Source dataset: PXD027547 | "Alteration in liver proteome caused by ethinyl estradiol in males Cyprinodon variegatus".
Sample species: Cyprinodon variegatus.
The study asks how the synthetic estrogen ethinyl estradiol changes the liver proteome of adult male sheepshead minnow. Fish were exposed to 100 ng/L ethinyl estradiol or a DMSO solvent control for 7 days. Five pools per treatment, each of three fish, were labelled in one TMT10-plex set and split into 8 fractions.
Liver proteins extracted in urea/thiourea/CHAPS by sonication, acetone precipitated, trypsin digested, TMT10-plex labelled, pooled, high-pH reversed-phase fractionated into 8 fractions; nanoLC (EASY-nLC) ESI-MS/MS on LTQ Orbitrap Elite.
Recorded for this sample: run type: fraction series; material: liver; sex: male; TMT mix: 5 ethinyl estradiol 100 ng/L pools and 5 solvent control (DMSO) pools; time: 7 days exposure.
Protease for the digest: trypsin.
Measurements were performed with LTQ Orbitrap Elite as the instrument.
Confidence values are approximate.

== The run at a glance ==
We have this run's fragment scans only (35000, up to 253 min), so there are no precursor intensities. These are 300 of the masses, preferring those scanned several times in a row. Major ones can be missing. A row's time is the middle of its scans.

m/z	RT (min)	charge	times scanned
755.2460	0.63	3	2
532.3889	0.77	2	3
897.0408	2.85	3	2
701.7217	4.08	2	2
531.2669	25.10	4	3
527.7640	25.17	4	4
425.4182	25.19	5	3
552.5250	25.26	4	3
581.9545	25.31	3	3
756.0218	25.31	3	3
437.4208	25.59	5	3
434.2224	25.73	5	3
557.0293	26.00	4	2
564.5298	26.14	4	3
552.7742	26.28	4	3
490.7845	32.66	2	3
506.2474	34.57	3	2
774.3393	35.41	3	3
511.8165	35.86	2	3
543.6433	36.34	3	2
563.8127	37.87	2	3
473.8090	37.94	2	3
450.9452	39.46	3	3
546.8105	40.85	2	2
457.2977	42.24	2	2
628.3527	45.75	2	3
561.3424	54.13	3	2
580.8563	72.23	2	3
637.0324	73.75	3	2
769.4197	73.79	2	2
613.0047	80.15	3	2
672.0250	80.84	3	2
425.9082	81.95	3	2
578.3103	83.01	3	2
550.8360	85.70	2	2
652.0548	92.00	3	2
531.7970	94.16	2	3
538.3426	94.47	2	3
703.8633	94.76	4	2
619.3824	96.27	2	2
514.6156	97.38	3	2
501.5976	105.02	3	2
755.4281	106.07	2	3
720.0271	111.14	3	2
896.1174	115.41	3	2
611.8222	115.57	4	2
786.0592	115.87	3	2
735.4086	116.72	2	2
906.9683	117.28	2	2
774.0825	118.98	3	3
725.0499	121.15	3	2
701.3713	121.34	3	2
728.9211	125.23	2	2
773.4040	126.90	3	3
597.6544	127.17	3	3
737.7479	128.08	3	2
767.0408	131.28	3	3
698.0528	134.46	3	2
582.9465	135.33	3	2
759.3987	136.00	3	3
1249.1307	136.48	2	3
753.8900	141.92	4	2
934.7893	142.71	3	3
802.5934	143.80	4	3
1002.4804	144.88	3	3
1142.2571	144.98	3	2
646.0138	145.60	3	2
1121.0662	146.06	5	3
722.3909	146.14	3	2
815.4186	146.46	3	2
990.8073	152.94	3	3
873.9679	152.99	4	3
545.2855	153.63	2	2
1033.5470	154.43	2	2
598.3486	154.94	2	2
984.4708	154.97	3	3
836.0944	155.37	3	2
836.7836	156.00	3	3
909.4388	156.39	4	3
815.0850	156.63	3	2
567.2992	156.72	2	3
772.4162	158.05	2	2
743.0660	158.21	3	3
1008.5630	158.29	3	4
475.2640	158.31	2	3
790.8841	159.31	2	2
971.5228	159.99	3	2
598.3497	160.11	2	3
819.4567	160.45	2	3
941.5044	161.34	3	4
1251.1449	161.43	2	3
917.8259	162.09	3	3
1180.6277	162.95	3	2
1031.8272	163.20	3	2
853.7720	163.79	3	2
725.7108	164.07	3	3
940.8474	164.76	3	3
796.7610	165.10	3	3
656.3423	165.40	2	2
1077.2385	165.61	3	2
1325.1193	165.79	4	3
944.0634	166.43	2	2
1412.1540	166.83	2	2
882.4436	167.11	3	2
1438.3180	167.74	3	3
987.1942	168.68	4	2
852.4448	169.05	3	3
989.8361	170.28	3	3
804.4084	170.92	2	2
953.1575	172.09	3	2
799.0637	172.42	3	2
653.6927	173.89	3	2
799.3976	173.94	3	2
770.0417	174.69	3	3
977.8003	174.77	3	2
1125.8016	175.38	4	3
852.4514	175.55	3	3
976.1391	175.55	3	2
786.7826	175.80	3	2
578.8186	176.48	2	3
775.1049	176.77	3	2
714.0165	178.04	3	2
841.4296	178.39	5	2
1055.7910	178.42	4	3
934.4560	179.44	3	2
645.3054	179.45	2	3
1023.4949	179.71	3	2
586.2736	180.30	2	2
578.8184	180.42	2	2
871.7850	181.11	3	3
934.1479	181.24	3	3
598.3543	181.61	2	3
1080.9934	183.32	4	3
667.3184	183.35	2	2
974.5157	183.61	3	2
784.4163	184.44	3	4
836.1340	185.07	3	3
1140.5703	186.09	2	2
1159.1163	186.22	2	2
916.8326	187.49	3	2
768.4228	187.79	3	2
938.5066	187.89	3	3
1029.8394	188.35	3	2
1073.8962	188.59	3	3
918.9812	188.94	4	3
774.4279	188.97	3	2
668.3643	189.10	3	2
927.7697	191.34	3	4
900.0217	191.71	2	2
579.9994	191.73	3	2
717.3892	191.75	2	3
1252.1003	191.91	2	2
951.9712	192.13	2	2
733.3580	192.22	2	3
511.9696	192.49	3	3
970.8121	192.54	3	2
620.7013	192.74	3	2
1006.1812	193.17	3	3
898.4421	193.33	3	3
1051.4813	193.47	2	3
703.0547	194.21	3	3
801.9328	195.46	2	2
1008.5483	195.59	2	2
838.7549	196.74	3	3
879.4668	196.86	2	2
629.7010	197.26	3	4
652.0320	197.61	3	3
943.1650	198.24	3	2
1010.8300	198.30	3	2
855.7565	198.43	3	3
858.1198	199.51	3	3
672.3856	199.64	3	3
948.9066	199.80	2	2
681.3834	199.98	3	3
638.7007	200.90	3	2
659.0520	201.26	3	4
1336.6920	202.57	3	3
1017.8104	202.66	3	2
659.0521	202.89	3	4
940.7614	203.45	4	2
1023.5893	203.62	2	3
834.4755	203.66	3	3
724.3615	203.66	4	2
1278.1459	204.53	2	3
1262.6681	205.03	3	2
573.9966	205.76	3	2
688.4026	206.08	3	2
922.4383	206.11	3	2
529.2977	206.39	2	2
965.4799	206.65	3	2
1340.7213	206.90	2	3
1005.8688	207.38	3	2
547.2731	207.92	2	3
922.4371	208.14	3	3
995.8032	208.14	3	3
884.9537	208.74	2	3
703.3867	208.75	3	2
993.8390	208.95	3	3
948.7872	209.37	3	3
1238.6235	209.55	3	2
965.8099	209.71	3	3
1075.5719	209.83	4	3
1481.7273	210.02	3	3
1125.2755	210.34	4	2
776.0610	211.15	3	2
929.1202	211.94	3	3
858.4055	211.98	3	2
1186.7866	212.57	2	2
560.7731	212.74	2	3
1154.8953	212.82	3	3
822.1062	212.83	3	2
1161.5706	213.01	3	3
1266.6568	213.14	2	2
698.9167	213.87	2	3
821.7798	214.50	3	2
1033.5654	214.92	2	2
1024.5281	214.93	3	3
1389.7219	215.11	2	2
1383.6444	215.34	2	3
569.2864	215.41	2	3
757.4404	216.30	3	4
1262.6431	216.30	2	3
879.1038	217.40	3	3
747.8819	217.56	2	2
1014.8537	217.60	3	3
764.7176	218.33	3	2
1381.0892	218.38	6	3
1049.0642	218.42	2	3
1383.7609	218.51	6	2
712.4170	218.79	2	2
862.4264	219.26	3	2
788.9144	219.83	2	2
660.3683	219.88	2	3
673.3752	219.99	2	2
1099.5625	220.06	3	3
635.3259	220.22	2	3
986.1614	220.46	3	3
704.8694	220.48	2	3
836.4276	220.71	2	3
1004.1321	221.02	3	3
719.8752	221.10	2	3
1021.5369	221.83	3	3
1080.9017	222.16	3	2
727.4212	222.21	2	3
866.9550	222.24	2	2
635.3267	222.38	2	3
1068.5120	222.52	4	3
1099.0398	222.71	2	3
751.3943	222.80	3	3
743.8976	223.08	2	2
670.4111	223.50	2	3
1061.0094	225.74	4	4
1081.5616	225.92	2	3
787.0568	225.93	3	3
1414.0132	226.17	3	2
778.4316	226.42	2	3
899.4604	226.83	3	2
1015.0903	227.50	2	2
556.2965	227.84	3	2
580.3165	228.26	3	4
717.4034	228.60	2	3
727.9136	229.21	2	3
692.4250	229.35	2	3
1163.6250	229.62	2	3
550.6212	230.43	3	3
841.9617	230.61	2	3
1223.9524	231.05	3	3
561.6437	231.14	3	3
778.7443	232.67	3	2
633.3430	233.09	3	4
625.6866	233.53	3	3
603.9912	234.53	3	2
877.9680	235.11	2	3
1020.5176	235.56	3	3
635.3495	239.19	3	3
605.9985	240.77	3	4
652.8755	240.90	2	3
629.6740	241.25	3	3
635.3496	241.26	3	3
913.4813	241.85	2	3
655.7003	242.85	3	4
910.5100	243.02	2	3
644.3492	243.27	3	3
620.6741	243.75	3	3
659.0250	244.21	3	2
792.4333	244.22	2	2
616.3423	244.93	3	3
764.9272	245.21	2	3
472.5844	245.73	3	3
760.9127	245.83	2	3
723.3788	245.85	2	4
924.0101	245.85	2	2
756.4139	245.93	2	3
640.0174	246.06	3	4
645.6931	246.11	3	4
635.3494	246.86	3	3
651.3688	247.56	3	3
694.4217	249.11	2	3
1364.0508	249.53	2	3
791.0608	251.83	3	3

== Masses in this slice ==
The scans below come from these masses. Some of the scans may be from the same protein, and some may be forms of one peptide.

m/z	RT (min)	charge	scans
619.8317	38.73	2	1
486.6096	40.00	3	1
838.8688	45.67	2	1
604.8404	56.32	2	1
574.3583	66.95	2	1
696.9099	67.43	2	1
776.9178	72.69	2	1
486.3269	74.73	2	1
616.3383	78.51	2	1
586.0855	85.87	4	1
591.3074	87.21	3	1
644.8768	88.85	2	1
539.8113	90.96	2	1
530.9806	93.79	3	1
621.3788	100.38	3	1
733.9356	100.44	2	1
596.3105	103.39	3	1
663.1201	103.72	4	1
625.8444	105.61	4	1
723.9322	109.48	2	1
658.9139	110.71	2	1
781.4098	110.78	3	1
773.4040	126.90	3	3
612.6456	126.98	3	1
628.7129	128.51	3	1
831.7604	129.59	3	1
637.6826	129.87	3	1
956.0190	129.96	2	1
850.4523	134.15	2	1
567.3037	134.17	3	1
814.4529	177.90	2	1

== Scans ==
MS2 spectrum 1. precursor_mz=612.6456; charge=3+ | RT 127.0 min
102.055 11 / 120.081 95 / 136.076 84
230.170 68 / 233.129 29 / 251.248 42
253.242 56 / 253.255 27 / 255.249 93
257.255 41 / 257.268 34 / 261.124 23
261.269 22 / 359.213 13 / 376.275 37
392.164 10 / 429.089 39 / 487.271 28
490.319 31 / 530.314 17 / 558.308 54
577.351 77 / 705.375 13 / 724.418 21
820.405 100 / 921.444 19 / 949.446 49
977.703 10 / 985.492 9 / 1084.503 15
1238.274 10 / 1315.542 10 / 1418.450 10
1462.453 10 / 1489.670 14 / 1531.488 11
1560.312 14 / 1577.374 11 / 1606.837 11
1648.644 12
Annotated peaks: [(376.275, "y1 +K(tmt)"), (490.319, "y2 +N"), (577.351, "y3 +S"), (724.418, "y4 +F"), (359.213, "b1 +(tmt)-E"), (487.271, "b3 +AG"), (558.308, "b4 +A"), (705.375, "b5 +F"), (820.405, "b6 +D"), (949.446, "b7 +E"), (530.314, "a4"), (102.055, "imm(E)"), (120.081, "imm(F)"), (136.076, "imm(Y)"), (230.170, "tag ion")]
Candidates: {"(tmt)-EAGAFDEYFSNK(tmt)": "99%"}

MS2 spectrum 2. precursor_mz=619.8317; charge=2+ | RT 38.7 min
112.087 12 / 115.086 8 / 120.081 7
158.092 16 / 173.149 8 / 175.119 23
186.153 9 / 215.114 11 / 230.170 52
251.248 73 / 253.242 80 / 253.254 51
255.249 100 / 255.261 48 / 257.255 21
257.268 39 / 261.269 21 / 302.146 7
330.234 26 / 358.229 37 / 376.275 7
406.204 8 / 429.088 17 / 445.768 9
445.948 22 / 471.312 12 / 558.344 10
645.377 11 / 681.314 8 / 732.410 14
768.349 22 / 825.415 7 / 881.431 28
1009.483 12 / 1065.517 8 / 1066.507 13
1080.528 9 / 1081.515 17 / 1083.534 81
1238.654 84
Annotated peaks: [(175.119, "y1 +R"), (406.204, "y4 +SSG"), (681.314, "y7 +SST"), (768.349, "y8 +S"), (881.431, "y9 +L"), (358.229, "b1 +(tmt)-Q"), (471.312, "b2 +L"), (558.344, "b3 +S"), (645.377, "b4 +S"), (732.410, "b5 +S"), (158.092, "y1-NH3"), (215.114, "y2-NH3"), (302.146, "y3-NH3"), (330.234, "a1"), (1238.654, "prec"), (112.087, "imm(R-NH3)"), (230.170, "tag ion")]
Candidates: {"(tmt)-QLSSSTSSGR": "75%"}

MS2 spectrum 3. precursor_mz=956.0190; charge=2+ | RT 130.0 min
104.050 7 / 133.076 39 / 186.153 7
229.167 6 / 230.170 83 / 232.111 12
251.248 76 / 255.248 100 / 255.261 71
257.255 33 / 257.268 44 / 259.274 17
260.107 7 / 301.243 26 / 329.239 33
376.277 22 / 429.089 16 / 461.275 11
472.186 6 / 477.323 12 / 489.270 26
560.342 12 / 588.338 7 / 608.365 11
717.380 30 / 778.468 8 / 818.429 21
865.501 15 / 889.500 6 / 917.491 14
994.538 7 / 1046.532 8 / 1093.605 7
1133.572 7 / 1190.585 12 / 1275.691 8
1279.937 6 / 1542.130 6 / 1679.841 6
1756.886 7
Annotated peaks: [(376.277, "y1 +K(tmt)"), (477.323, "y2 +T"), (608.365, "y3 +M"), (778.468, "y5 +GL"), (865.501, "y6 +S"), (994.538, "y7 +E"), (1093.605, "y8 +V"), (329.239, "b1 +(tmt)-V"), (489.270, "b2 +C(cam)"), (588.338, "b3 +V"), (717.380, "b4 +E"), (818.429, "b5 +T"), (917.491, "b6 +V"), (1046.532, "b7 +E"), (1133.572, "b8 +S"), (1190.585, "b9 +G"), (301.243, "a1"), (461.275, "a2"), (560.342, "a3"), (889.500, "a6"), (230.170, "tag ion")]
Candidates: {"(tmt)-VC(cam)VETVESGLMTK(tmt)": "99%"}

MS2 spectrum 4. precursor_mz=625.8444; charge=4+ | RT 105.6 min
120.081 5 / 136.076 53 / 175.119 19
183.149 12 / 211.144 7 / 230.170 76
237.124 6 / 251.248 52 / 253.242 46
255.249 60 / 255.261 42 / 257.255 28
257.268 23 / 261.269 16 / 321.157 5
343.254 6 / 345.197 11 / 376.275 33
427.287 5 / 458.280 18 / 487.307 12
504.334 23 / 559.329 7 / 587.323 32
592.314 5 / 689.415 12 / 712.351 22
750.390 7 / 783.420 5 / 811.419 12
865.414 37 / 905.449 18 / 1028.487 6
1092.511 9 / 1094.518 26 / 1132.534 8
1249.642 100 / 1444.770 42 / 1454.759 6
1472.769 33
Annotated peaks: [(376.275, "y1 +K(tmt)"), (504.334, "y2 +Q"), (689.415, "y4 +GQ"), (343.254, "b1 +(tmt)-I"), (458.280, "b2 +D"), (587.323, "b3 +E"), (750.390, "b4 +Y"), (865.414, "b5 +D"), (1028.487, "b6 +Y"), (1472.769, "b8 +SK(tmt)"), (487.307, "y2-NH3"), (1454.759, "b8-H2O"), (559.329, "a3"), (1444.770, "a8"), (136.076, "imm(Y)"), (230.170, "tag ion")]
Candidates: {"(tmt)-IDEYDYSK(tmt)PLEGQQK(tmt)": "99%"}

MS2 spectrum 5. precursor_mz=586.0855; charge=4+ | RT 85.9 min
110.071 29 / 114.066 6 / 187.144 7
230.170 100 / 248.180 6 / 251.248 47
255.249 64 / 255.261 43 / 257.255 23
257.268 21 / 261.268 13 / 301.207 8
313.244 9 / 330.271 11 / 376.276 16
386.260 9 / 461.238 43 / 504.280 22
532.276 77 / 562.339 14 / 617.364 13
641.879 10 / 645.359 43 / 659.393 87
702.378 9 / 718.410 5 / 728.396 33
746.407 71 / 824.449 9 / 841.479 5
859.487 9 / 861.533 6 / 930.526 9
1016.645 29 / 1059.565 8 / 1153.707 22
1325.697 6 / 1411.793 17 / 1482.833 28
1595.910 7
Annotated peaks: [(376.276, "y1 +K(tmt)"), (562.339, "y3 +GE"), (659.393, "y4 +P"), (1016.645, "y5 +K(tmt)"), (1153.707, "y6 +H"), (641.879, "y7++ +E"), (1411.793, "y8 +E"), (1482.833, "y9 +A"), (1595.910, "y10 +I"), (301.207, "b1 +(tmt)-A"), (461.238, "b2 +C(cam)"), (532.276, "b3 +A"), (645.359, "b4 +L"), (746.407, "b5 +T"), (859.487, "b6 +I"), (930.526, "b7 +A"), (1059.565, "b8 +E"), (728.396, "b5-H2O"), (841.479, "b6-H2O"), (504.280, "a3"), (617.364, "a4"), (718.410, "a5"), (110.071, "imm(H)"), (230.170, "tag ion")]
Candidates: {"(tmt)-AC(cam)ALTIAEEHK(tmt)PGEK(tmt)": "99%"}

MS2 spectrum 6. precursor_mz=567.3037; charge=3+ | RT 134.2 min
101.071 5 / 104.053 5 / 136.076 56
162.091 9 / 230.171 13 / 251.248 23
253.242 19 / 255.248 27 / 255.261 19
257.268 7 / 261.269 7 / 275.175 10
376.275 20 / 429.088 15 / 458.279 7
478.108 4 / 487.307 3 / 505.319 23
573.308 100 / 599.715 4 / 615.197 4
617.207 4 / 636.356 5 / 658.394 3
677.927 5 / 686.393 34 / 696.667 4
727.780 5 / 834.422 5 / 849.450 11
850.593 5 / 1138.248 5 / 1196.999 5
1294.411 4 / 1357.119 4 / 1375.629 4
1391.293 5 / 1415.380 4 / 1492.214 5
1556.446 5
Annotated peaks: [(376.275, "y1 +K(tmt)"), (505.319, "y2 +E"), (636.356, "y3 +M"), (458.279, "b2 +(tmt)-LD"), (573.308, "b3 +D"), (686.393, "b4 +I"), (849.450, "b5 +Y"), (487.307, "y2-H2O"), (834.422, "y5-NH3"), (658.394, "a4"), (101.071, "imm(Q)"), (104.053, "imm(M)"), (136.076, "imm(Y)"), (230.171, "tag ion")]
Candidates: {"(tmt)-LDDIYQSMEK(tmt)": "99%"}

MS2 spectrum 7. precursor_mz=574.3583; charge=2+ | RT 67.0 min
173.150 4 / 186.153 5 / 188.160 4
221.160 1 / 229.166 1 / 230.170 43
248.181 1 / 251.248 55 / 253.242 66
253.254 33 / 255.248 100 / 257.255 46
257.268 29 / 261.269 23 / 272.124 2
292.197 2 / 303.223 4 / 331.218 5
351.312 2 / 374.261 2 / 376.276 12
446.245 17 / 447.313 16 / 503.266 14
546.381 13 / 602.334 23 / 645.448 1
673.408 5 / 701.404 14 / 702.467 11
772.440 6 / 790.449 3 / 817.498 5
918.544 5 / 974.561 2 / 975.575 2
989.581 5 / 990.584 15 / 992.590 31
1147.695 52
Annotated peaks: [(376.276, "y1 +K(tmt)"), (447.313, "y2 +A"), (546.381, "y3 +V"), (645.448, "y4 +V"), (702.467, "y5 +G"), (817.498, "y6 +D"), (331.218, "b1 +(tmt)-T"), (446.245, "b2 +D"), (503.266, "b3 +G"), (602.334, "b4 +V"), (701.404, "b5 +V"), (772.440, "b6 +A"), (303.223, "a1"), (673.408, "a5"), (272.124, "internal DGV"), (230.170, "tag ion")]
Candidates: {"(tmt)-TDGVVAK(tmt)": "99%"}

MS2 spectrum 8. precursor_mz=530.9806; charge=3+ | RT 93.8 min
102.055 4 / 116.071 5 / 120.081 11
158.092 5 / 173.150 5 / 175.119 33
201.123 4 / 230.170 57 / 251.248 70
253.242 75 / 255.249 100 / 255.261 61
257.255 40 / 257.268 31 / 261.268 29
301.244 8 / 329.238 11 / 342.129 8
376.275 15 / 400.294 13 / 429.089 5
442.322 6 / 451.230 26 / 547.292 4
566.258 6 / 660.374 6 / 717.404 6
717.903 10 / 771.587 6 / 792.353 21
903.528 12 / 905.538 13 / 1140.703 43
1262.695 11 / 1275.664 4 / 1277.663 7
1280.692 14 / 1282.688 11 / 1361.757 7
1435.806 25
Annotated peaks: [(175.119, "y1 +R"), (451.230, "y3 +FE"), (566.258, "y4 +D"), (792.353, "y6 +PE"), (1262.695, "y8 +LK(tmt)"), (329.238, "b1 +(tmt)-V"), (442.322, "b2 +L"), (400.294, "b3++ +K(tmt)"), (1140.703, "b6 +PED"), (158.092, "y1-NH3"), (301.244, "a1"), (771.587, "a3"), (342.129, "internal PED"), (102.055, "imm(E)"), (120.081, "imm(F)"), (230.170, "tag ion")]
Candidates: {"(tmt)-VLK(tmt)PEDFER": "99%"}

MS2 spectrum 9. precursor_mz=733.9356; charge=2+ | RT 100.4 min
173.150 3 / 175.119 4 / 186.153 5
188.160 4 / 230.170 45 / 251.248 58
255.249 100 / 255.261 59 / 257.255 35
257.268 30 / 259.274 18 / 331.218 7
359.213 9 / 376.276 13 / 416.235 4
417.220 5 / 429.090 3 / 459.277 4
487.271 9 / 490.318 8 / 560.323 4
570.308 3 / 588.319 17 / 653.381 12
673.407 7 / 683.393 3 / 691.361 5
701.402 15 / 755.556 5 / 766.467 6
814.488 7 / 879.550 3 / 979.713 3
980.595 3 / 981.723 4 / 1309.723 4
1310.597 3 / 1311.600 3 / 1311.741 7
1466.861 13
Annotated peaks: [(376.276, "y1 +K(tmt)"), (490.318, "y3 +GG"), (653.381, "y4 +Y"), (766.467, "y5 +I"), (879.550, "y6 +L"), (980.595, "y7 +T"), (359.213, "b1 +(tmt)-E"), (416.235, "b2 +G"), (487.271, "b3 +A"), (588.319, "b4 +T"), (701.402, "b5 +L"), (814.488, "b6 +I"), (570.308, "b4-H2O"), (683.393, "b5-H2O"), (331.218, "a1"), (459.277, "a3"), (560.323, "a4"), (673.407, "a5"), (1466.861, "prec"), (230.170, "tag ion")]
Candidates: {"(tmt)-EGATLIYGGK(tmt)": "99%"}

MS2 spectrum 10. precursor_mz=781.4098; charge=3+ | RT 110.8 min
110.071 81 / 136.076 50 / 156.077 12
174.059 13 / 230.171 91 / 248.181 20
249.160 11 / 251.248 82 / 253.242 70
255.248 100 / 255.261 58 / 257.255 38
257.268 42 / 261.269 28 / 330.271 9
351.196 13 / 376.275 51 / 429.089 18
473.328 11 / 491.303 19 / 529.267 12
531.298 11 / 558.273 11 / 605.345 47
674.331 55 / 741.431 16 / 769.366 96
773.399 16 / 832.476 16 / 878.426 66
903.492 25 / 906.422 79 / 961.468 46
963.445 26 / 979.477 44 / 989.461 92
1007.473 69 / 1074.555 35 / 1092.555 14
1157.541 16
Annotated peaks: [(376.275, "y1 +K(tmt)"), (491.303, "y2 +D"), (605.345, "y3 +N"), (832.476, "y5 +NI"), (174.059, "b1 +(ac)-M"), (558.273, "b4 +DIR"), (769.366, "b6 +PN"), (906.422, "b7 +H"), (1007.473, "b8 +T"), (989.461, "b8-H2O"), (878.426, "a7"), (979.477, "a8"), (110.071, "imm(H)"), (136.076, "imm(Y)"), (230.171, "tag ion")]
Candidates: {"(ac)-MDIRPNHTIYINNINDK(tmt)": "99%"}

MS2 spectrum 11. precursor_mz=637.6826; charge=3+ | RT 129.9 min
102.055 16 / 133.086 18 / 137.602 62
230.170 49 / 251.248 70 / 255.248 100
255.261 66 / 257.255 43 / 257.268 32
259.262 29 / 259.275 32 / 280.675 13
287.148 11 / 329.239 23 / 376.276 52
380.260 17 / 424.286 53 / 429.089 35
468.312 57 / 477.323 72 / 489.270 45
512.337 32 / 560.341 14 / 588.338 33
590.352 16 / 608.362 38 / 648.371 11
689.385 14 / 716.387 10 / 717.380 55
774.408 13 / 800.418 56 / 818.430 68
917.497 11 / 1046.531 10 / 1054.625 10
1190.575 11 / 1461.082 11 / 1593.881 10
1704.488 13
The same neutral mass as scan 3, in a different charge state and at about the same time. The peaks in common include scan 3's b3, b4, b5, b6, b7, y1, y2 and y3.
Annotated peaks: [(376.276, "y1 +K(tmt)"), (477.323, "y2 +T"), (608.362, "y3 +M"), (329.239, "b1 +(tmt)-V"), (489.270, "b2 +C(cam)"), (588.338, "b3 +V"), (717.380, "b4 +E"), (818.430, "b5 +T"), (917.497, "b6 +V"), (1046.531, "b7 +E"), (590.352, "y3-H2O"), (800.418, "b5-H2O"), (560.341, "a3"), (689.385, "a4"), (102.055, "imm(E)"), (230.170, "tag ion")]
Candidates: {"(tmt)-VC(cam)VETVESGLMTK(tmt)": "99%"}

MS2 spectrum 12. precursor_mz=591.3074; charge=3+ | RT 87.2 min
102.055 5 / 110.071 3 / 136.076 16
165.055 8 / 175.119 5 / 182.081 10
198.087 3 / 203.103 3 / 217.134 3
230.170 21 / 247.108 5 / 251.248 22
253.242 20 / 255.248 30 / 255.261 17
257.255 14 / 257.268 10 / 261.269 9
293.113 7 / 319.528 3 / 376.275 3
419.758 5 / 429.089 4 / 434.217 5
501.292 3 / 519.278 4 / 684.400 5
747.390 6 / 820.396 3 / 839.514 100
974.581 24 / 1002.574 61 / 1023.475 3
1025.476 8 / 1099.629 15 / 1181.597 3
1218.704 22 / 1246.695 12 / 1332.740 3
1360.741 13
Annotated peaks: [(182.081, "y1 +Y"), (839.514, "b3 +(tmt)-HK(tmt)D"), (1002.574, "b4 +Y"), (1099.629, "b5 +P"), (1246.695, "b6 +F"), (1360.741, "b7 +N"), (293.113, "y2-H2O"), (974.581, "a4"), (1218.704, "a6"), (1332.740, "a7"), (102.055, "imm(E)"), (110.071, "imm(H)"), (136.076, "imm(Y)"), (230.170, "tag ion")]
Candidates: {"(tmt)-HK(tmt)DYPFNTEY": "99%"}

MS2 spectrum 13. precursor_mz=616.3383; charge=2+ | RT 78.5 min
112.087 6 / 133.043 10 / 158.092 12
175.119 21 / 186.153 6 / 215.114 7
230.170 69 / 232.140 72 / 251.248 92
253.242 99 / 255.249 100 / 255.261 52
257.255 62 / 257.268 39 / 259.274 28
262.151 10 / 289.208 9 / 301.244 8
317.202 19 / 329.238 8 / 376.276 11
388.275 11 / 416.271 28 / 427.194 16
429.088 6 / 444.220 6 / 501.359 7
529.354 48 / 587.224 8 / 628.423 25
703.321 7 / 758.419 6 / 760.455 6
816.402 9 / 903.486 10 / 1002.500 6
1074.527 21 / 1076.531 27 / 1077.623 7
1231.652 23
Annotated peaks: [(175.119, "y1 +R"), (232.140, "y2 +G"), (444.220, "y4 +PD"), (703.321, "y6 +VC(cam)"), (816.402, "y7 +L"), (317.202, "b1 +(tmt)-S"), (416.271, "b2 +V"), (529.354, "b3 +L"), (628.423, "b4 +V"), (158.092, "y1-NH3"), (215.114, "y2-NH3"), (427.194, "y4-NH3"), (587.224, "y5-NH3"), (289.208, "a1"), (388.275, "a2"), (501.359, "a3"), (112.087, "imm(R-NH3)"), (133.043, "imm(C(cam))"), (230.170, "tag ion")]
Candidates: {"(tmt)-SVLVC(cam)PDGR": "99%"}

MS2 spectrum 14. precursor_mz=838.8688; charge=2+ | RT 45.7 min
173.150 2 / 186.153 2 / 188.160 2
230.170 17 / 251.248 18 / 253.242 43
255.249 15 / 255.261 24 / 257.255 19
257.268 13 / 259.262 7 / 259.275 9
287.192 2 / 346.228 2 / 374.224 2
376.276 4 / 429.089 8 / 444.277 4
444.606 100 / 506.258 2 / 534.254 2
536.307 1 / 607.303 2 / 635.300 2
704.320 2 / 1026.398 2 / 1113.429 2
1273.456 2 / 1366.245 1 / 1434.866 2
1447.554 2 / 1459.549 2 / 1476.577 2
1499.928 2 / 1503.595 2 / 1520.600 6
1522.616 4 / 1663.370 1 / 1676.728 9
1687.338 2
Annotated peaks: no ion series assigned
Candidates: unassigned

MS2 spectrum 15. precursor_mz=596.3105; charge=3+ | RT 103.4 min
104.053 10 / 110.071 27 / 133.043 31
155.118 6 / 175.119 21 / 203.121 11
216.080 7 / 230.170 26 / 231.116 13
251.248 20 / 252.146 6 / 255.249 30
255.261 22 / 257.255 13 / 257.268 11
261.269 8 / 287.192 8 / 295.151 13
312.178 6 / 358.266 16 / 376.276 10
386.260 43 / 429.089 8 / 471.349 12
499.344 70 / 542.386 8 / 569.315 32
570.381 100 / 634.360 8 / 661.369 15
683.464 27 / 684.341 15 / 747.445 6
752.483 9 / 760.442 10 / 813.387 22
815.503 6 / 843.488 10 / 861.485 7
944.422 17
Annotated peaks: [(175.119, "y1 +R"), (312.178, "y2 +H"), (569.315, "y5 +GSI"), (684.341, "y6 +D"), (813.387, "y7 +E"), (944.422, "y8 +M"), (287.192, "b1 +(tmt)-G"), (386.260, "b2 +V"), (499.344, "b3 +I"), (570.381, "b4 +A"), (683.464, "b5 +L"), (843.488, "b6 +C(cam)"), (295.151, "y2-NH3"), (358.266, "a2"), (471.349, "a3"), (542.386, "a4"), (815.503, "a6"), (104.053, "imm(M)"), (110.071, "imm(H)"), (133.043, "imm(C(cam))"), (230.170, "tag ion")]
Candidates: {"(tmt)-GVIALC(cam)MEDGSIHR": "99%"}

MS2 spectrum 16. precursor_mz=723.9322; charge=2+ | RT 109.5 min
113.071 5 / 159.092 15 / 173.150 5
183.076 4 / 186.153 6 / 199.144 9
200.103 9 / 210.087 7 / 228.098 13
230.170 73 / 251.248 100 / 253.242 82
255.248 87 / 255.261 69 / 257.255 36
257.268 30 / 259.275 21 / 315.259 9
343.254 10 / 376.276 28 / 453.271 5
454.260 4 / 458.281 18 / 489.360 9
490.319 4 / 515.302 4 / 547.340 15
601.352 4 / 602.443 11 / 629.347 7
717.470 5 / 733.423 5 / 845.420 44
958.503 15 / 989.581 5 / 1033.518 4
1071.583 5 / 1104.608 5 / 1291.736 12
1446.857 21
Annotated peaks: [(376.276, "y1 +K(tmt)"), (489.360, "y2 +I"), (602.443, "y3 +L"), (717.470, "y4 +D"), (989.581, "y7 +GNT"), (1104.608, "y8 +D"), (343.254, "b1 +(tmt)-L"), (458.281, "b2 +D"), (515.302, "b3 +G"), (629.347, "b4 +N"), (845.420, "b6 +TD"), (958.503, "b7 +L"), (1071.583, "b8 +I"), (315.259, "a1"), (601.352, "a4"), (1446.857, "prec"), (230.170, "tag ion")]
Candidates: {"(tmt)-LDGNTDLIK(tmt)": "99%"}

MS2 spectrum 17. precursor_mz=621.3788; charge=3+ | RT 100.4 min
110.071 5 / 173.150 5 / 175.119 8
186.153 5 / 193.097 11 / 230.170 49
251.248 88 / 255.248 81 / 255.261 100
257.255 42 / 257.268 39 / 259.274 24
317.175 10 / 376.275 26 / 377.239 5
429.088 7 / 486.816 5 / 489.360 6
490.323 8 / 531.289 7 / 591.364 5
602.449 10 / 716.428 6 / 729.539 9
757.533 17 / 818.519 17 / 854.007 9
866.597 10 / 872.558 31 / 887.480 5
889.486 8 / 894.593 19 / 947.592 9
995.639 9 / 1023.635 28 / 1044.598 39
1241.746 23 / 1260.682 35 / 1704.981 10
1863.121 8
Against scan 16, this peptide measures about 415.26 Da heavier. Shared peaks include that scan's y1, y2 and y3. Shifted by that mass: that scan's b6 to 1260.682 (b8 here).
Annotated peaks: [(376.275, "y1 +K(tmt)"), (489.360, "y2 +I"), (602.449, "y3 +L"), (818.519, "y5 +TD"), (757.533, "b3 +(tmt)-GK(tmt)L"), (872.558, "b4 +D"), (1260.682, "b8"), (729.539, "a3"), (230.170, "tag ion")]
Candidates: {"(tmt)-GK(tmt)LDGN(deam)TDLIK(tmt)": "98%"}

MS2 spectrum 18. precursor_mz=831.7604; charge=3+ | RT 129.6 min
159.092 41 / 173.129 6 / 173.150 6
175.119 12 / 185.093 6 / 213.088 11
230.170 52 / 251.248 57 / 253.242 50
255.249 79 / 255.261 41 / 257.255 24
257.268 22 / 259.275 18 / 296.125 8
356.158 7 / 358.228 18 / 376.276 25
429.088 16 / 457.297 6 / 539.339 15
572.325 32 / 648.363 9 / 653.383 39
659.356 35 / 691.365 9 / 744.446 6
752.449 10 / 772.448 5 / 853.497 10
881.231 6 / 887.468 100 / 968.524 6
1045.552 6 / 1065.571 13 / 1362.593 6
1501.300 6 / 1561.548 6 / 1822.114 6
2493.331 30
Annotated peaks: [(376.276, "y1 +K(tmt)"), (539.339, "y2 +Y"), (653.383, "y3 +N"), (752.449, "y4 +V"), (853.497, "y5 +T"), (968.524, "y6 +D"), (1065.571, "y7 +P"), (358.228, "b1 +(tmt)-Q"), (457.297, "b2 +V"), (572.325, "b3 +D"), (659.356, "b4 +S"), (772.448, "b5 +I"), (887.468, "b6 +D"), (744.446, "a5"), (185.093, "internal PS"), (213.088, "internal PD"), (356.158, "internal PSGN"), (159.092, "imm(W)"), (230.170, "tag ion")]
Candidates: {"(tmt)-QVDSIDWPSGNPDTVNYK(tmt)": "99%"}

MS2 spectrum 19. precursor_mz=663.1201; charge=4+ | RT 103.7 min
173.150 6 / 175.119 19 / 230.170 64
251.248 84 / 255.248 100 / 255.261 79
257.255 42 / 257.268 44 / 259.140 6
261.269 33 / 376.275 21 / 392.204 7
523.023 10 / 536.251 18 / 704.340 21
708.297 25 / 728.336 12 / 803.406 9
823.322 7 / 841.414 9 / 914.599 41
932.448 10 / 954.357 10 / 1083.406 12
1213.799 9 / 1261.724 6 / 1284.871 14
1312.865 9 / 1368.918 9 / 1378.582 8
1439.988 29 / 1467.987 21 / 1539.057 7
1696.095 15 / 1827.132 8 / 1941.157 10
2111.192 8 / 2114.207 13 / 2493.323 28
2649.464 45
Annotated peaks: [(175.119, "y1 +R"), (536.251, "y4 +EMT"), (708.297, "y6 +GD"), (823.322, "y7 +D"), (954.357, "y8 +M"), (1083.406, "y9 +E"), (1378.582, "y12 +PVV"), (914.599, "b4"), (1368.918, "b6 +K(tmt)P"), (1467.987, "b7 +V"), (523.023, "b8+++ +V"), (1696.095, "b9 +E"), (1827.132, "b10 +M"), (2114.207, "b13 +DGD"), (259.140, "y2-NH3"), (1439.988, "a7"), (2649.464, "prec"), (230.170, "tag ion")]
Candidates: {"(tmt)-IK(tmt)VDK(tmt)PVVEMDGDEMTR": "99%"}

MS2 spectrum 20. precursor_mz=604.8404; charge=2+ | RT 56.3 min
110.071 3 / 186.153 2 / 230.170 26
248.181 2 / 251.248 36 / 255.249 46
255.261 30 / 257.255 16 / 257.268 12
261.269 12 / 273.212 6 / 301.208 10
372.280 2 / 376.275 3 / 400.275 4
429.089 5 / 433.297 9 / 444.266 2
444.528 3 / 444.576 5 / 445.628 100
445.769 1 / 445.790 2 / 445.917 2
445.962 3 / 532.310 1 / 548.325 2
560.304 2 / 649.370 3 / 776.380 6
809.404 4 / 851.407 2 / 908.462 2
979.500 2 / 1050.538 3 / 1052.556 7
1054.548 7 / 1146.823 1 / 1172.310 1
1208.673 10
Annotated peaks: [(376.275, "y1 +K(tmt)"), (433.297, "y2 +G"), (548.325, "y3 +D"), (649.370, "y4 +T"), (809.404, "y5 +C(cam)"), (908.462, "y6 +V"), (301.208, "b1 +(tmt)-A"), (400.275, "b2 +V"), (560.304, "b3 +C(cam)"), (776.380, "b5 +TD"), (273.212, "a1"), (372.280, "a2"), (532.310, "a3"), (1208.673, "prec"), (230.170, "tag ion")]
Candidates: {"(tmt)-AVC(cam)TDGK(tmt)": "90%"}

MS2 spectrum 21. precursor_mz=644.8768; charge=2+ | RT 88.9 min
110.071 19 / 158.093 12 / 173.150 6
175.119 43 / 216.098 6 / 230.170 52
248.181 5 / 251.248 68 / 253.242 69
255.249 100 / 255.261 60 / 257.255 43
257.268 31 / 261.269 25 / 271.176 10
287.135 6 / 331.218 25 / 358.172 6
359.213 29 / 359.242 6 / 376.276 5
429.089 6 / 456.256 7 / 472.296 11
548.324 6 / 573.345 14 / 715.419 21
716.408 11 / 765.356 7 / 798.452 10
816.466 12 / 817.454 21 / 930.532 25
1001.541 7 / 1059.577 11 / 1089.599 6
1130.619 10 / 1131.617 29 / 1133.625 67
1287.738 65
Annotated peaks: [(175.119, "y1 +R"), (359.242, "y3 +AL"), (716.408, "y7"), (817.454, "y8 +T"), (930.532, "y9 +L"), (359.213, "b1 +(tmt)-E"), (472.296, "b2 +L"), (573.345, "b3 +T"), (715.419, "b5 +AA"), (816.466, "b6 +T"), (1001.541, "b8 +NA"), (158.093, "y1-NH3"), (271.176, "y2-NH3"), (456.256, "y4-NH3"), (798.452, "b6-H2O"), (331.218, "a1"), (287.135, "internal ATN"), (358.172, "internal AATN"), (230.170, "tag ion")]
Candidates: {"(tmt)-ELTAATNALR": "99%"}

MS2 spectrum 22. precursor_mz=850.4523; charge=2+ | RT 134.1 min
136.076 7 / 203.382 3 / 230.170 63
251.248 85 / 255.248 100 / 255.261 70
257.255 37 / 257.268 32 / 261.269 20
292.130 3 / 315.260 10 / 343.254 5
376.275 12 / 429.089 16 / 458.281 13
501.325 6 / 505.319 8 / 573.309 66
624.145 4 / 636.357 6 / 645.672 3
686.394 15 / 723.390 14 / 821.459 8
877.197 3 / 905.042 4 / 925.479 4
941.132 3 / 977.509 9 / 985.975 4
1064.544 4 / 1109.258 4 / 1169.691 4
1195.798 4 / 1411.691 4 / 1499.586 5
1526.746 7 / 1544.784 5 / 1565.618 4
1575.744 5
Same neutral mass as scan 6, at another charge and at about the same time. The peaks in common include that scan's b2, b3, b4, y1, y2 and y3.
Annotated peaks: [(376.275, "y1 +K(tmt)"), (505.319, "y2 +E"), (636.357, "y3 +M"), (723.390, "y4 +S"), (343.254, "b1 +(tmt)-L"), (458.281, "b2 +D"), (573.309, "b3 +D"), (686.394, "b4 +I"), (977.509, "b6 +YQ"), (1064.544, "b7 +S"), (315.260, "a1"), (136.076, "imm(Y)"), (230.170, "tag ion")]
Candidates: {"(tmt)-LDDIYQSMEK(tmt)": "99%"}

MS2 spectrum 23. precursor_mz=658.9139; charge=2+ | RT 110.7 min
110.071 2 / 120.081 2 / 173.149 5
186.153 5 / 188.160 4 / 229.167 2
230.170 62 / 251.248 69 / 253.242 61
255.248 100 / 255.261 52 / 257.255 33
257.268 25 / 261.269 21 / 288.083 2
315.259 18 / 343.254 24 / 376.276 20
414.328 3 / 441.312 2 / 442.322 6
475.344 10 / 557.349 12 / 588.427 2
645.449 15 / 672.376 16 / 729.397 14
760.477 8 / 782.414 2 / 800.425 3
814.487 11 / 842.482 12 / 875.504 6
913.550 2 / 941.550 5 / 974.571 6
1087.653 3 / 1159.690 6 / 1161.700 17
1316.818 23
Annotated peaks: [(376.276, "y1 +K(tmt)"), (475.344, "y2 +V"), (588.427, "y3 +L"), (645.449, "y4 +G"), (760.477, "y5 +D"), (875.504, "y6 +D"), (974.571, "y7 +V"), (343.254, "b1 +(tmt)-L"), (442.322, "b2 +V"), (557.349, "b3 +D"), (672.376, "b4 +D"), (729.397, "b5 +G"), (842.482, "b6 +L"), (941.550, "b7 +V"), (315.259, "a1"), (414.328, "a2"), (814.487, "a6"), (913.550, "a7"), (1316.818, "prec"), (288.083, "internal DDG"), (230.170, "tag ion")]
Candidates: {"(tmt)-LVDDGLVK(tmt)": "99%"}

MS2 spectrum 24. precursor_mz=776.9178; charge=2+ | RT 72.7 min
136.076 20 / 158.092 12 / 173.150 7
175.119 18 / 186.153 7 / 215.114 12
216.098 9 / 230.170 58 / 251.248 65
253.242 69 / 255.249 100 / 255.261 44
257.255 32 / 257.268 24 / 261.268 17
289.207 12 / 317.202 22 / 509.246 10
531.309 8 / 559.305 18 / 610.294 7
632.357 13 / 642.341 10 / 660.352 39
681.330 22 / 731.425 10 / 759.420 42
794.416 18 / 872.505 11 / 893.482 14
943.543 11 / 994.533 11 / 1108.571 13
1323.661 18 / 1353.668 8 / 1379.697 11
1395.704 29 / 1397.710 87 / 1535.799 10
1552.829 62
Annotated peaks: [(175.119, "y1 +R"), (509.246, "y5"), (610.294, "y6 +T"), (681.330, "y7 +A"), (794.416, "y8 +I"), (893.482, "y9 +V"), (994.533, "y10 +T"), (1108.571, "y11 +N"), (317.202, "b1 +(tmt)-S"), (559.305, "b3 +QN"), (660.352, "b4 +T"), (759.420, "b5 +V"), (872.505, "b6 +I"), (943.543, "b7 +A"), (158.092, "y1-NH3"), (215.114, "y2-NH3"), (642.341, "b4-H2O"), (289.207, "a1"), (531.309, "a3"), (632.357, "a4"), (731.425, "a5"), (1552.829, "prec"), (216.098, "internal TGG"), (136.076, "imm(Y)"), (230.170, "tag ion")]
Candidates: {"(tmt)-SQNTVIATGGYGR": "99%"}

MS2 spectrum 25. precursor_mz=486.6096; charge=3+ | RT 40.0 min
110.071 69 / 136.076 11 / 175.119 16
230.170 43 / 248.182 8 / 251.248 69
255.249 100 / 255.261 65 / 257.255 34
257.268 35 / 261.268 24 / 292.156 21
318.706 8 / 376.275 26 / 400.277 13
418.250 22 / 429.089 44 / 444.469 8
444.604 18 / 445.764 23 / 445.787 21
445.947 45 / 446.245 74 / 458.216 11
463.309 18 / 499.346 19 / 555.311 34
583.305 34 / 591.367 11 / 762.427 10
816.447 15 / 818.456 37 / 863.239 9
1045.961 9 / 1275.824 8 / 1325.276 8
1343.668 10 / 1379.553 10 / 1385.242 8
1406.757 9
Annotated peaks: [(376.275, "y1 +K(tmt)"), (463.309, "y2 +S"), (591.367, "y3 +Q"), (762.427, "y5 +GN"), (446.245, "b2 +(tmt)-SE"), (583.305, "b3 +H"), (292.156, "b3++"), (418.250, "a2"), (555.311, "a3"), (110.071, "imm(H)"), (230.170, "tag ion")]
Candidates: {"(tmt)-SEHLGNQSK(tmt)": "85%"}

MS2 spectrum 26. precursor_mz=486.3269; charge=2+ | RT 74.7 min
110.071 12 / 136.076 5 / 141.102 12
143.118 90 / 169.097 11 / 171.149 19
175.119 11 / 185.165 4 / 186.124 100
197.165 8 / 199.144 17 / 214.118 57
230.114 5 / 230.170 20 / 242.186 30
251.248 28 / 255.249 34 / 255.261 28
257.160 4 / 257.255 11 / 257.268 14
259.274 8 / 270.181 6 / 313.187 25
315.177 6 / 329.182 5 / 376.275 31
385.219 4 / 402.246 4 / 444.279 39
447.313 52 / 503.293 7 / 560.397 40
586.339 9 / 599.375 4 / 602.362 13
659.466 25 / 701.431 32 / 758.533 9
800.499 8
Annotated peaks: [(376.275, "y1 +K(tmt)"), (447.313, "y2 +A"), (560.397, "y3 +I"), (659.466, "y4 +V"), (758.533, "y5 +V"), (214.118, "b2 +NV"), (313.187, "b3 +V"), (186.124, "a2"), (171.149, "internal VV-CO"), (199.144, "internal VV"), (230.170, "tag ion")]
Candidates: {"NVVVIAK(tmt)": "98%"}

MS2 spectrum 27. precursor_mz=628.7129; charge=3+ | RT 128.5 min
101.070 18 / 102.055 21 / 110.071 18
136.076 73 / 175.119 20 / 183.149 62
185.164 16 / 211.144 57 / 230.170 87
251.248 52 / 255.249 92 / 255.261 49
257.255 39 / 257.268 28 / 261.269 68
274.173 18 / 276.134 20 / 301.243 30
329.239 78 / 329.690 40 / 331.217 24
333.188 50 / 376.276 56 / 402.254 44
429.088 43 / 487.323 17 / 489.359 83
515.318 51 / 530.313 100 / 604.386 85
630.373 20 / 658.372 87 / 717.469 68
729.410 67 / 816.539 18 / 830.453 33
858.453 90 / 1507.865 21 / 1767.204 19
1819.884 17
Annotated peaks: [(376.276, "y1 +K(tmt)"), (489.359, "y2 +L"), (604.386, "y3 +D"), (717.469, "y4 +I"), (816.539, "y5 +V"), (331.217, "b1 +(tmt)-T"), (402.254, "b2 +A"), (530.313, "b3 +Q"), (658.372, "b4 +Q"), (729.410, "b5 +A"), (858.453, "b6 +E"), (630.373, "a4"), (830.453, "a6"), (101.070, "imm(Q)"), (102.055, "imm(E)"), (230.170, "tag ion")]
Candidates: {"(tmt)-TAQQAEPLVIDLK(tmt)": "99%"}

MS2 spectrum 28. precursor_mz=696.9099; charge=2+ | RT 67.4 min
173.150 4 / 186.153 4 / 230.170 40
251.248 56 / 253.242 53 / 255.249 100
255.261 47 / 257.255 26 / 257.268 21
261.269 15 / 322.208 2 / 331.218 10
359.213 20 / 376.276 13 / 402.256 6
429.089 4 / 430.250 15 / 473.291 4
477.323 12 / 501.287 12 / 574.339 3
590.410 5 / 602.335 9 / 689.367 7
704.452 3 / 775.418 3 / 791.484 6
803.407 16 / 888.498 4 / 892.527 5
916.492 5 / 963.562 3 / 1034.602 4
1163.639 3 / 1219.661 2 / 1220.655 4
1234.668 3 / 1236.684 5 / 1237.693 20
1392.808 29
Annotated peaks: [(376.276, "y1 +K(tmt)"), (477.323, "y2 +T"), (590.410, "y3 +L"), (704.452, "y4 +N"), (791.484, "y5 +S"), (892.527, "y6 +T"), (963.562, "y7 +A"), (1034.602, "y8 +A"), (359.213, "b1 +(tmt)-E"), (430.250, "b2 +A"), (501.287, "b3 +A"), (602.335, "b4 +T"), (689.367, "b5 +S"), (803.407, "b6 +N"), (916.492, "b7 +L"), (331.218, "a1"), (402.256, "a2"), (473.291, "a3"), (574.339, "a4"), (775.418, "a6"), (888.498, "a7"), (1392.808, "prec"), (230.170, "tag ion")]
Candidates: {"(tmt)-EAATSNLTK(tmt)": "99%"}

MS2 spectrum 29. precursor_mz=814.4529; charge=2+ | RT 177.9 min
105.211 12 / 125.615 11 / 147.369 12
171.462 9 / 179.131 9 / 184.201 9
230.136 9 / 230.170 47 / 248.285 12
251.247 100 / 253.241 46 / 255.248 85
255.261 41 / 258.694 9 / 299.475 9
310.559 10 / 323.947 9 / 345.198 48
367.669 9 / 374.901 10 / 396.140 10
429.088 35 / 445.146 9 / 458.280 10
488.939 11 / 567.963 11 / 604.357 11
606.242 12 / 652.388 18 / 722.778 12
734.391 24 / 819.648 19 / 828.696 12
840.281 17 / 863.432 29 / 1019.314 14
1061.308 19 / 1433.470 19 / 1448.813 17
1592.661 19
Annotated peaks: [(652.388, "y3 +FEK(tmt)"), (345.198, "b1 +(tmt)-D"), (458.280, "b2 +I"), (734.391, "b4 +FE"), (863.432, "b5 +E"), (230.170, "tag ion")]
Candidates: {"(tmt)-DIFEEIFEK(tmt)": "99%"}

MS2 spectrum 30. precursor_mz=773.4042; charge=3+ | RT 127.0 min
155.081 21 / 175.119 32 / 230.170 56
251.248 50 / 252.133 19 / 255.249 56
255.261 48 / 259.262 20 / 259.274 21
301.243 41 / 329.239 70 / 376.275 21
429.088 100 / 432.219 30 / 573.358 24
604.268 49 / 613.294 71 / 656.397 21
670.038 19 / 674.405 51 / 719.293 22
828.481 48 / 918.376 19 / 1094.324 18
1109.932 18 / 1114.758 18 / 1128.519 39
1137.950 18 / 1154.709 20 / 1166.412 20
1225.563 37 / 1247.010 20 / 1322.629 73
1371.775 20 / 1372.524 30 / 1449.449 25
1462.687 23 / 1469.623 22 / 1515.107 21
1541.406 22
Annotated peaks: [(175.119, "y1 +R"), (432.219, "y3 +QE"), (604.268, "y5 +GD"), (719.293, "y6 +D"), (1128.519, "y10"), (613.294, "y11++ +P"), (1322.629, "y12 +P"), (329.239, "b1 +(tmt)-V"), (573.358, "b3 +PF"), (674.405, "b4 +T"), (828.481, "b6 +PG"), (656.397, "b4-H2O"), (301.243, "a1"), (155.081, "internal PG"), (252.133, "internal PGP"), (230.170, "tag ion")]
Candidates: {"(tmt)-VPFTPGPAPPPLQADGDQER": "99%"}

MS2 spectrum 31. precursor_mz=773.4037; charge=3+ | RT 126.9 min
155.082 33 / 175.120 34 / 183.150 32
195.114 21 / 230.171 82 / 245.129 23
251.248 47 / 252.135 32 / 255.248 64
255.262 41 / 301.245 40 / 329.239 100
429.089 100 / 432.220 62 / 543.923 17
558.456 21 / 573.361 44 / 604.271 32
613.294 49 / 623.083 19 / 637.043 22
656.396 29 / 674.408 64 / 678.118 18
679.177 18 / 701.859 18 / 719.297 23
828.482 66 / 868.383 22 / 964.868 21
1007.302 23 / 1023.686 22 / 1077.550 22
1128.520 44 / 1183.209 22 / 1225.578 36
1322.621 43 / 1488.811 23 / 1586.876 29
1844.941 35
Same precursor as scan 30 and at about the same time. Shared peaks include that scan's b4, b6, y1, y3, y5, y6, y10 and y11++.
Annotated peaks: [(175.120, "y1 +R"), (432.220, "y3 +QE"), (604.271, "y5 +GD"), (719.297, "y6 +D"), (1128.520, "y10"), (1225.578, "y11 +P"), (613.294, "y11++"), (329.239, "b1 +(tmt)-V"), (573.361, "b3 +PF"), (674.408, "b4 +T"), (828.482, "b6 +PG"), (656.396, "b4-H2O"), (301.245, "a1"), (155.082, "internal PG"), (195.114, "internal PP"), (245.129, "internal PF"), (252.135, "internal PGP"), (230.171, "tag ion")]
Candidates: {"(tmt)-VPFTPGPAPPPLQADGDQER": "99%"}

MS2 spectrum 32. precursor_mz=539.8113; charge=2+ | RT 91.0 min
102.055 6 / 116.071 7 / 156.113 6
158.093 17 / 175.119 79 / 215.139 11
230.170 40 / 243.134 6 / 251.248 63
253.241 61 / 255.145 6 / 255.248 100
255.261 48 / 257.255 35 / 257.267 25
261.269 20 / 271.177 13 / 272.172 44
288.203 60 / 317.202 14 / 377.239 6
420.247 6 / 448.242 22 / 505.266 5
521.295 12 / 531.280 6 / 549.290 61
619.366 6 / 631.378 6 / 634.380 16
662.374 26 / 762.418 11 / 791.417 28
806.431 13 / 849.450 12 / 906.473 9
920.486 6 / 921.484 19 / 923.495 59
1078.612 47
Annotated peaks: [(175.119, "y1 +R"), (288.203, "y2 +I"), (631.378, "y5 +TIE"), (762.418, "y6 +M"), (317.202, "b1 +(tmt)-S"), (448.242, "b2 +M"), (549.290, "b3 +T"), (662.374, "b4 +I"), (791.417, "b5 +E"), (158.093, "y1-NH3"), (271.177, "y2-NH3"), (531.280, "b3-H2O"), (420.247, "a2"), (521.295, "a3"), (634.380, "a4"), (1078.612, "prec"), (102.055, "imm(E)"), (230.170, "tag ion")]
Candidates: {"(tmt)-SMTIEIR": "99%"}

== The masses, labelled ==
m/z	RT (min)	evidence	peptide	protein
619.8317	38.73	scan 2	(tmt)-QLSSSTSSGR (uncertain)	-
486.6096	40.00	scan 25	(tmt)-SEHLGNQSK(tmt)	YKT6 v-SNARE homolog (S. cerevisiae) (A0A3Q2DDH0)
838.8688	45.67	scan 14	unknown	-
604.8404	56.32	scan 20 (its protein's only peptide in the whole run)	(tmt)-AVC(cam)TDGK(tmt)	Coenzyme Q10A (A0A3Q2CR43) (rests on one peptide)
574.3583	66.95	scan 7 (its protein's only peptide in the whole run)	(tmt)-TDGVVAK(tmt)	40S ribosomal protein S21 (A0A3Q2D493) (rests on one peptide)
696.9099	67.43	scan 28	(tmt)-EAATSNLTK(tmt)	Protein phosphatase 2, regulatory subunit A, beta a (A0A3Q2EBT7)
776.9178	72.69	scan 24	(tmt)-SQNTVIATGGYGR	Succinate dehydrogenase [ubiquinone] flavoprotein subunit, mitochondrial (A0A3Q2DQ87)
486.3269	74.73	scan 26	NVVVIAK(tmt)	aldose reductase (A0A3Q2FHM3)
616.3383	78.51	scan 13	(tmt)-SVLVC(cam)PDGR	Isocitrate dehydrogenase [NADP] (A0A3Q2DA04)
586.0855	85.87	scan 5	(tmt)-AC(cam)ALTIAEEHK(tmt)PGEK(tmt)	Succinate dehydrogenase [ubiquinone] flavoprotein subunit, mitochondrial (A0A3Q2DQ87)
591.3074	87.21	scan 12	(tmt)-HK(tmt)DYPFNTEY	aldose reductase (A0A3Q2FHM3)
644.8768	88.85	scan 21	(tmt)-ELTAATNALR	Small nuclear ribonucleoprotein polypeptide B2 (A0A3Q2CX66)
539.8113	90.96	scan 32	(tmt)-SMTIEIR	Succinate dehydrogenase [ubiquinone] flavoprotein subunit, mitochondrial (A0A3Q2DQ87)
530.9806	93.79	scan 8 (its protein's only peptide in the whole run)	(tmt)-VLK(tmt)PEDFER	5'-3' exoribonuclease (A0A3Q2DAQ1) (rests on one peptide)
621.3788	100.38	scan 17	(tmt)-GK(tmt)LDGN(deam)TDLIK(tmt)	Isocitrate dehydrogenase [NADP] (A0A3Q2DA04)
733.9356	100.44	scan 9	(tmt)-EGATLIYGGK(tmt)	Cytosolic 10-formyltetrahydrofolate dehydrogenase-like (A0A3Q2CQS0)
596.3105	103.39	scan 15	(tmt)-GVIALC(cam)MEDGSIHR	Succinate dehydrogenase [ubiquinone] flavoprotein subunit, mitochondrial (A0A3Q2DQ87)
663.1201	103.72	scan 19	(tmt)-IK(tmt)VDK(tmt)PVVEMDGDEMTR	Isocitrate dehydrogenase [NADP] (A0A3Q2DA04)
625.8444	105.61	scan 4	(tmt)-IDEYDYSK(tmt)PLEGQQK(tmt)	Succinate dehydrogenase [ubiquinone] flavoprotein subunit, mitochondrial (A0A3Q2DQ87)
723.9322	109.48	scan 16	(tmt)-LDGNTDLIK(tmt)	Isocitrate dehydrogenase [NADP] (A0A3Q2DA04)
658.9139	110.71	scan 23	(tmt)-LVDDGLVK(tmt)	aldose reductase (A0A3Q2FHM3)
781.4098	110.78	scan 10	(ac)-MDIRPNHTIYINNINDK(tmt)	Small nuclear ribonucleoprotein polypeptide B2 (A0A3Q2CX66)
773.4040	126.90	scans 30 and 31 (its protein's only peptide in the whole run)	(tmt)-VPFTPGPAPPPLQADGDQER	GRB10 interacting GYF protein 2 (A0A3Q2EL24) (rests on one peptide)
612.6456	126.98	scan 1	(tmt)-EAGAFDEYFSNK(tmt)	DAB adaptor protein 2 (A0A3Q2FBV8)
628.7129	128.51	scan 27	(tmt)-TAQQAEPLVIDLK(tmt)	DAB adaptor protein 2 (A0A3Q2FBV8)
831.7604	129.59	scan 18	(tmt)-QVDSIDWPSGNPDTVNYK(tmt)	YKT6 v-SNARE homolog (S. cerevisiae) (A0A3Q2DDH0)
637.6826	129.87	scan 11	(tmt)-VC(cam)VETVESGLMTK(tmt)	Isocitrate dehydrogenase [NADP] (A0A3Q2DA04)
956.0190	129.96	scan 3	(tmt)-VC(cam)VETVESGLMTK(tmt)	Isocitrate dehydrogenase [NADP] (A0A3Q2DA04)
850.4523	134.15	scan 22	(tmt)-LDDIYQSMEK(tmt)	Succinate dehydrogenase [ubiquinone] flavoprotein subunit, mitochondrial (A0A3Q2DQ87)
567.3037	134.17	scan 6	(tmt)-LDDIYQSMEK(tmt)	Succinate dehydrogenase [ubiquinone] flavoprotein subunit, mitochondrial (A0A3Q2DQ87)
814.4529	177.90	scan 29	(tmt)-DIFEEIFEK(tmt)	Isocitrate dehydrogenase [NADP] (A0A3Q2DA04)

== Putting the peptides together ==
- Scans 1 and 27: 2 peptides of DAB adaptor protein 2 (A0A3Q2FBV8). These scans cover residues 166-178 and 645-656 of its 767 residues.
- Scans 3, 11, 13, 16, 17, 19 and 29: 6 peptides of Isocitrate dehydrogenase [NADP] (A0A3Q2DA04). These scans cover residues 46-62, 266-274, 334-342, 385-395 and 403-415 of its 453 residues.
- Scans 4, 5, 6, 15, 22, 24 and 32: 6 peptides of Succinate dehydrogenase [ubiquinone] flavoprotein subunit, mitochondrial (A0A3Q2DQ87). These scans cover residues 232-245, 248-260, 345-351, 465-479, 538-547 and 600-614 of its 663 residues.
- Scans 10 and 21: 2 peptides of Small nuclear ribonucleoprotein polypeptide B2 (A0A3Q2CX66). These scans cover residues 1-17 and 58-67 of its 220 residues.
- Scans 12, 23 and 26: 3 peptides of aldose reductase (A0A3Q2FHM3). These scans cover residues 148-155, 257-263 and 307-316 of its 316 residues.
- Scans 18 and 25: 2 peptides of YKT6 v-SNARE homolog (S. cerevisiae) (A0A3Q2DDH0). These scans cover residues 104-121 and 174-182 of its 198 residues.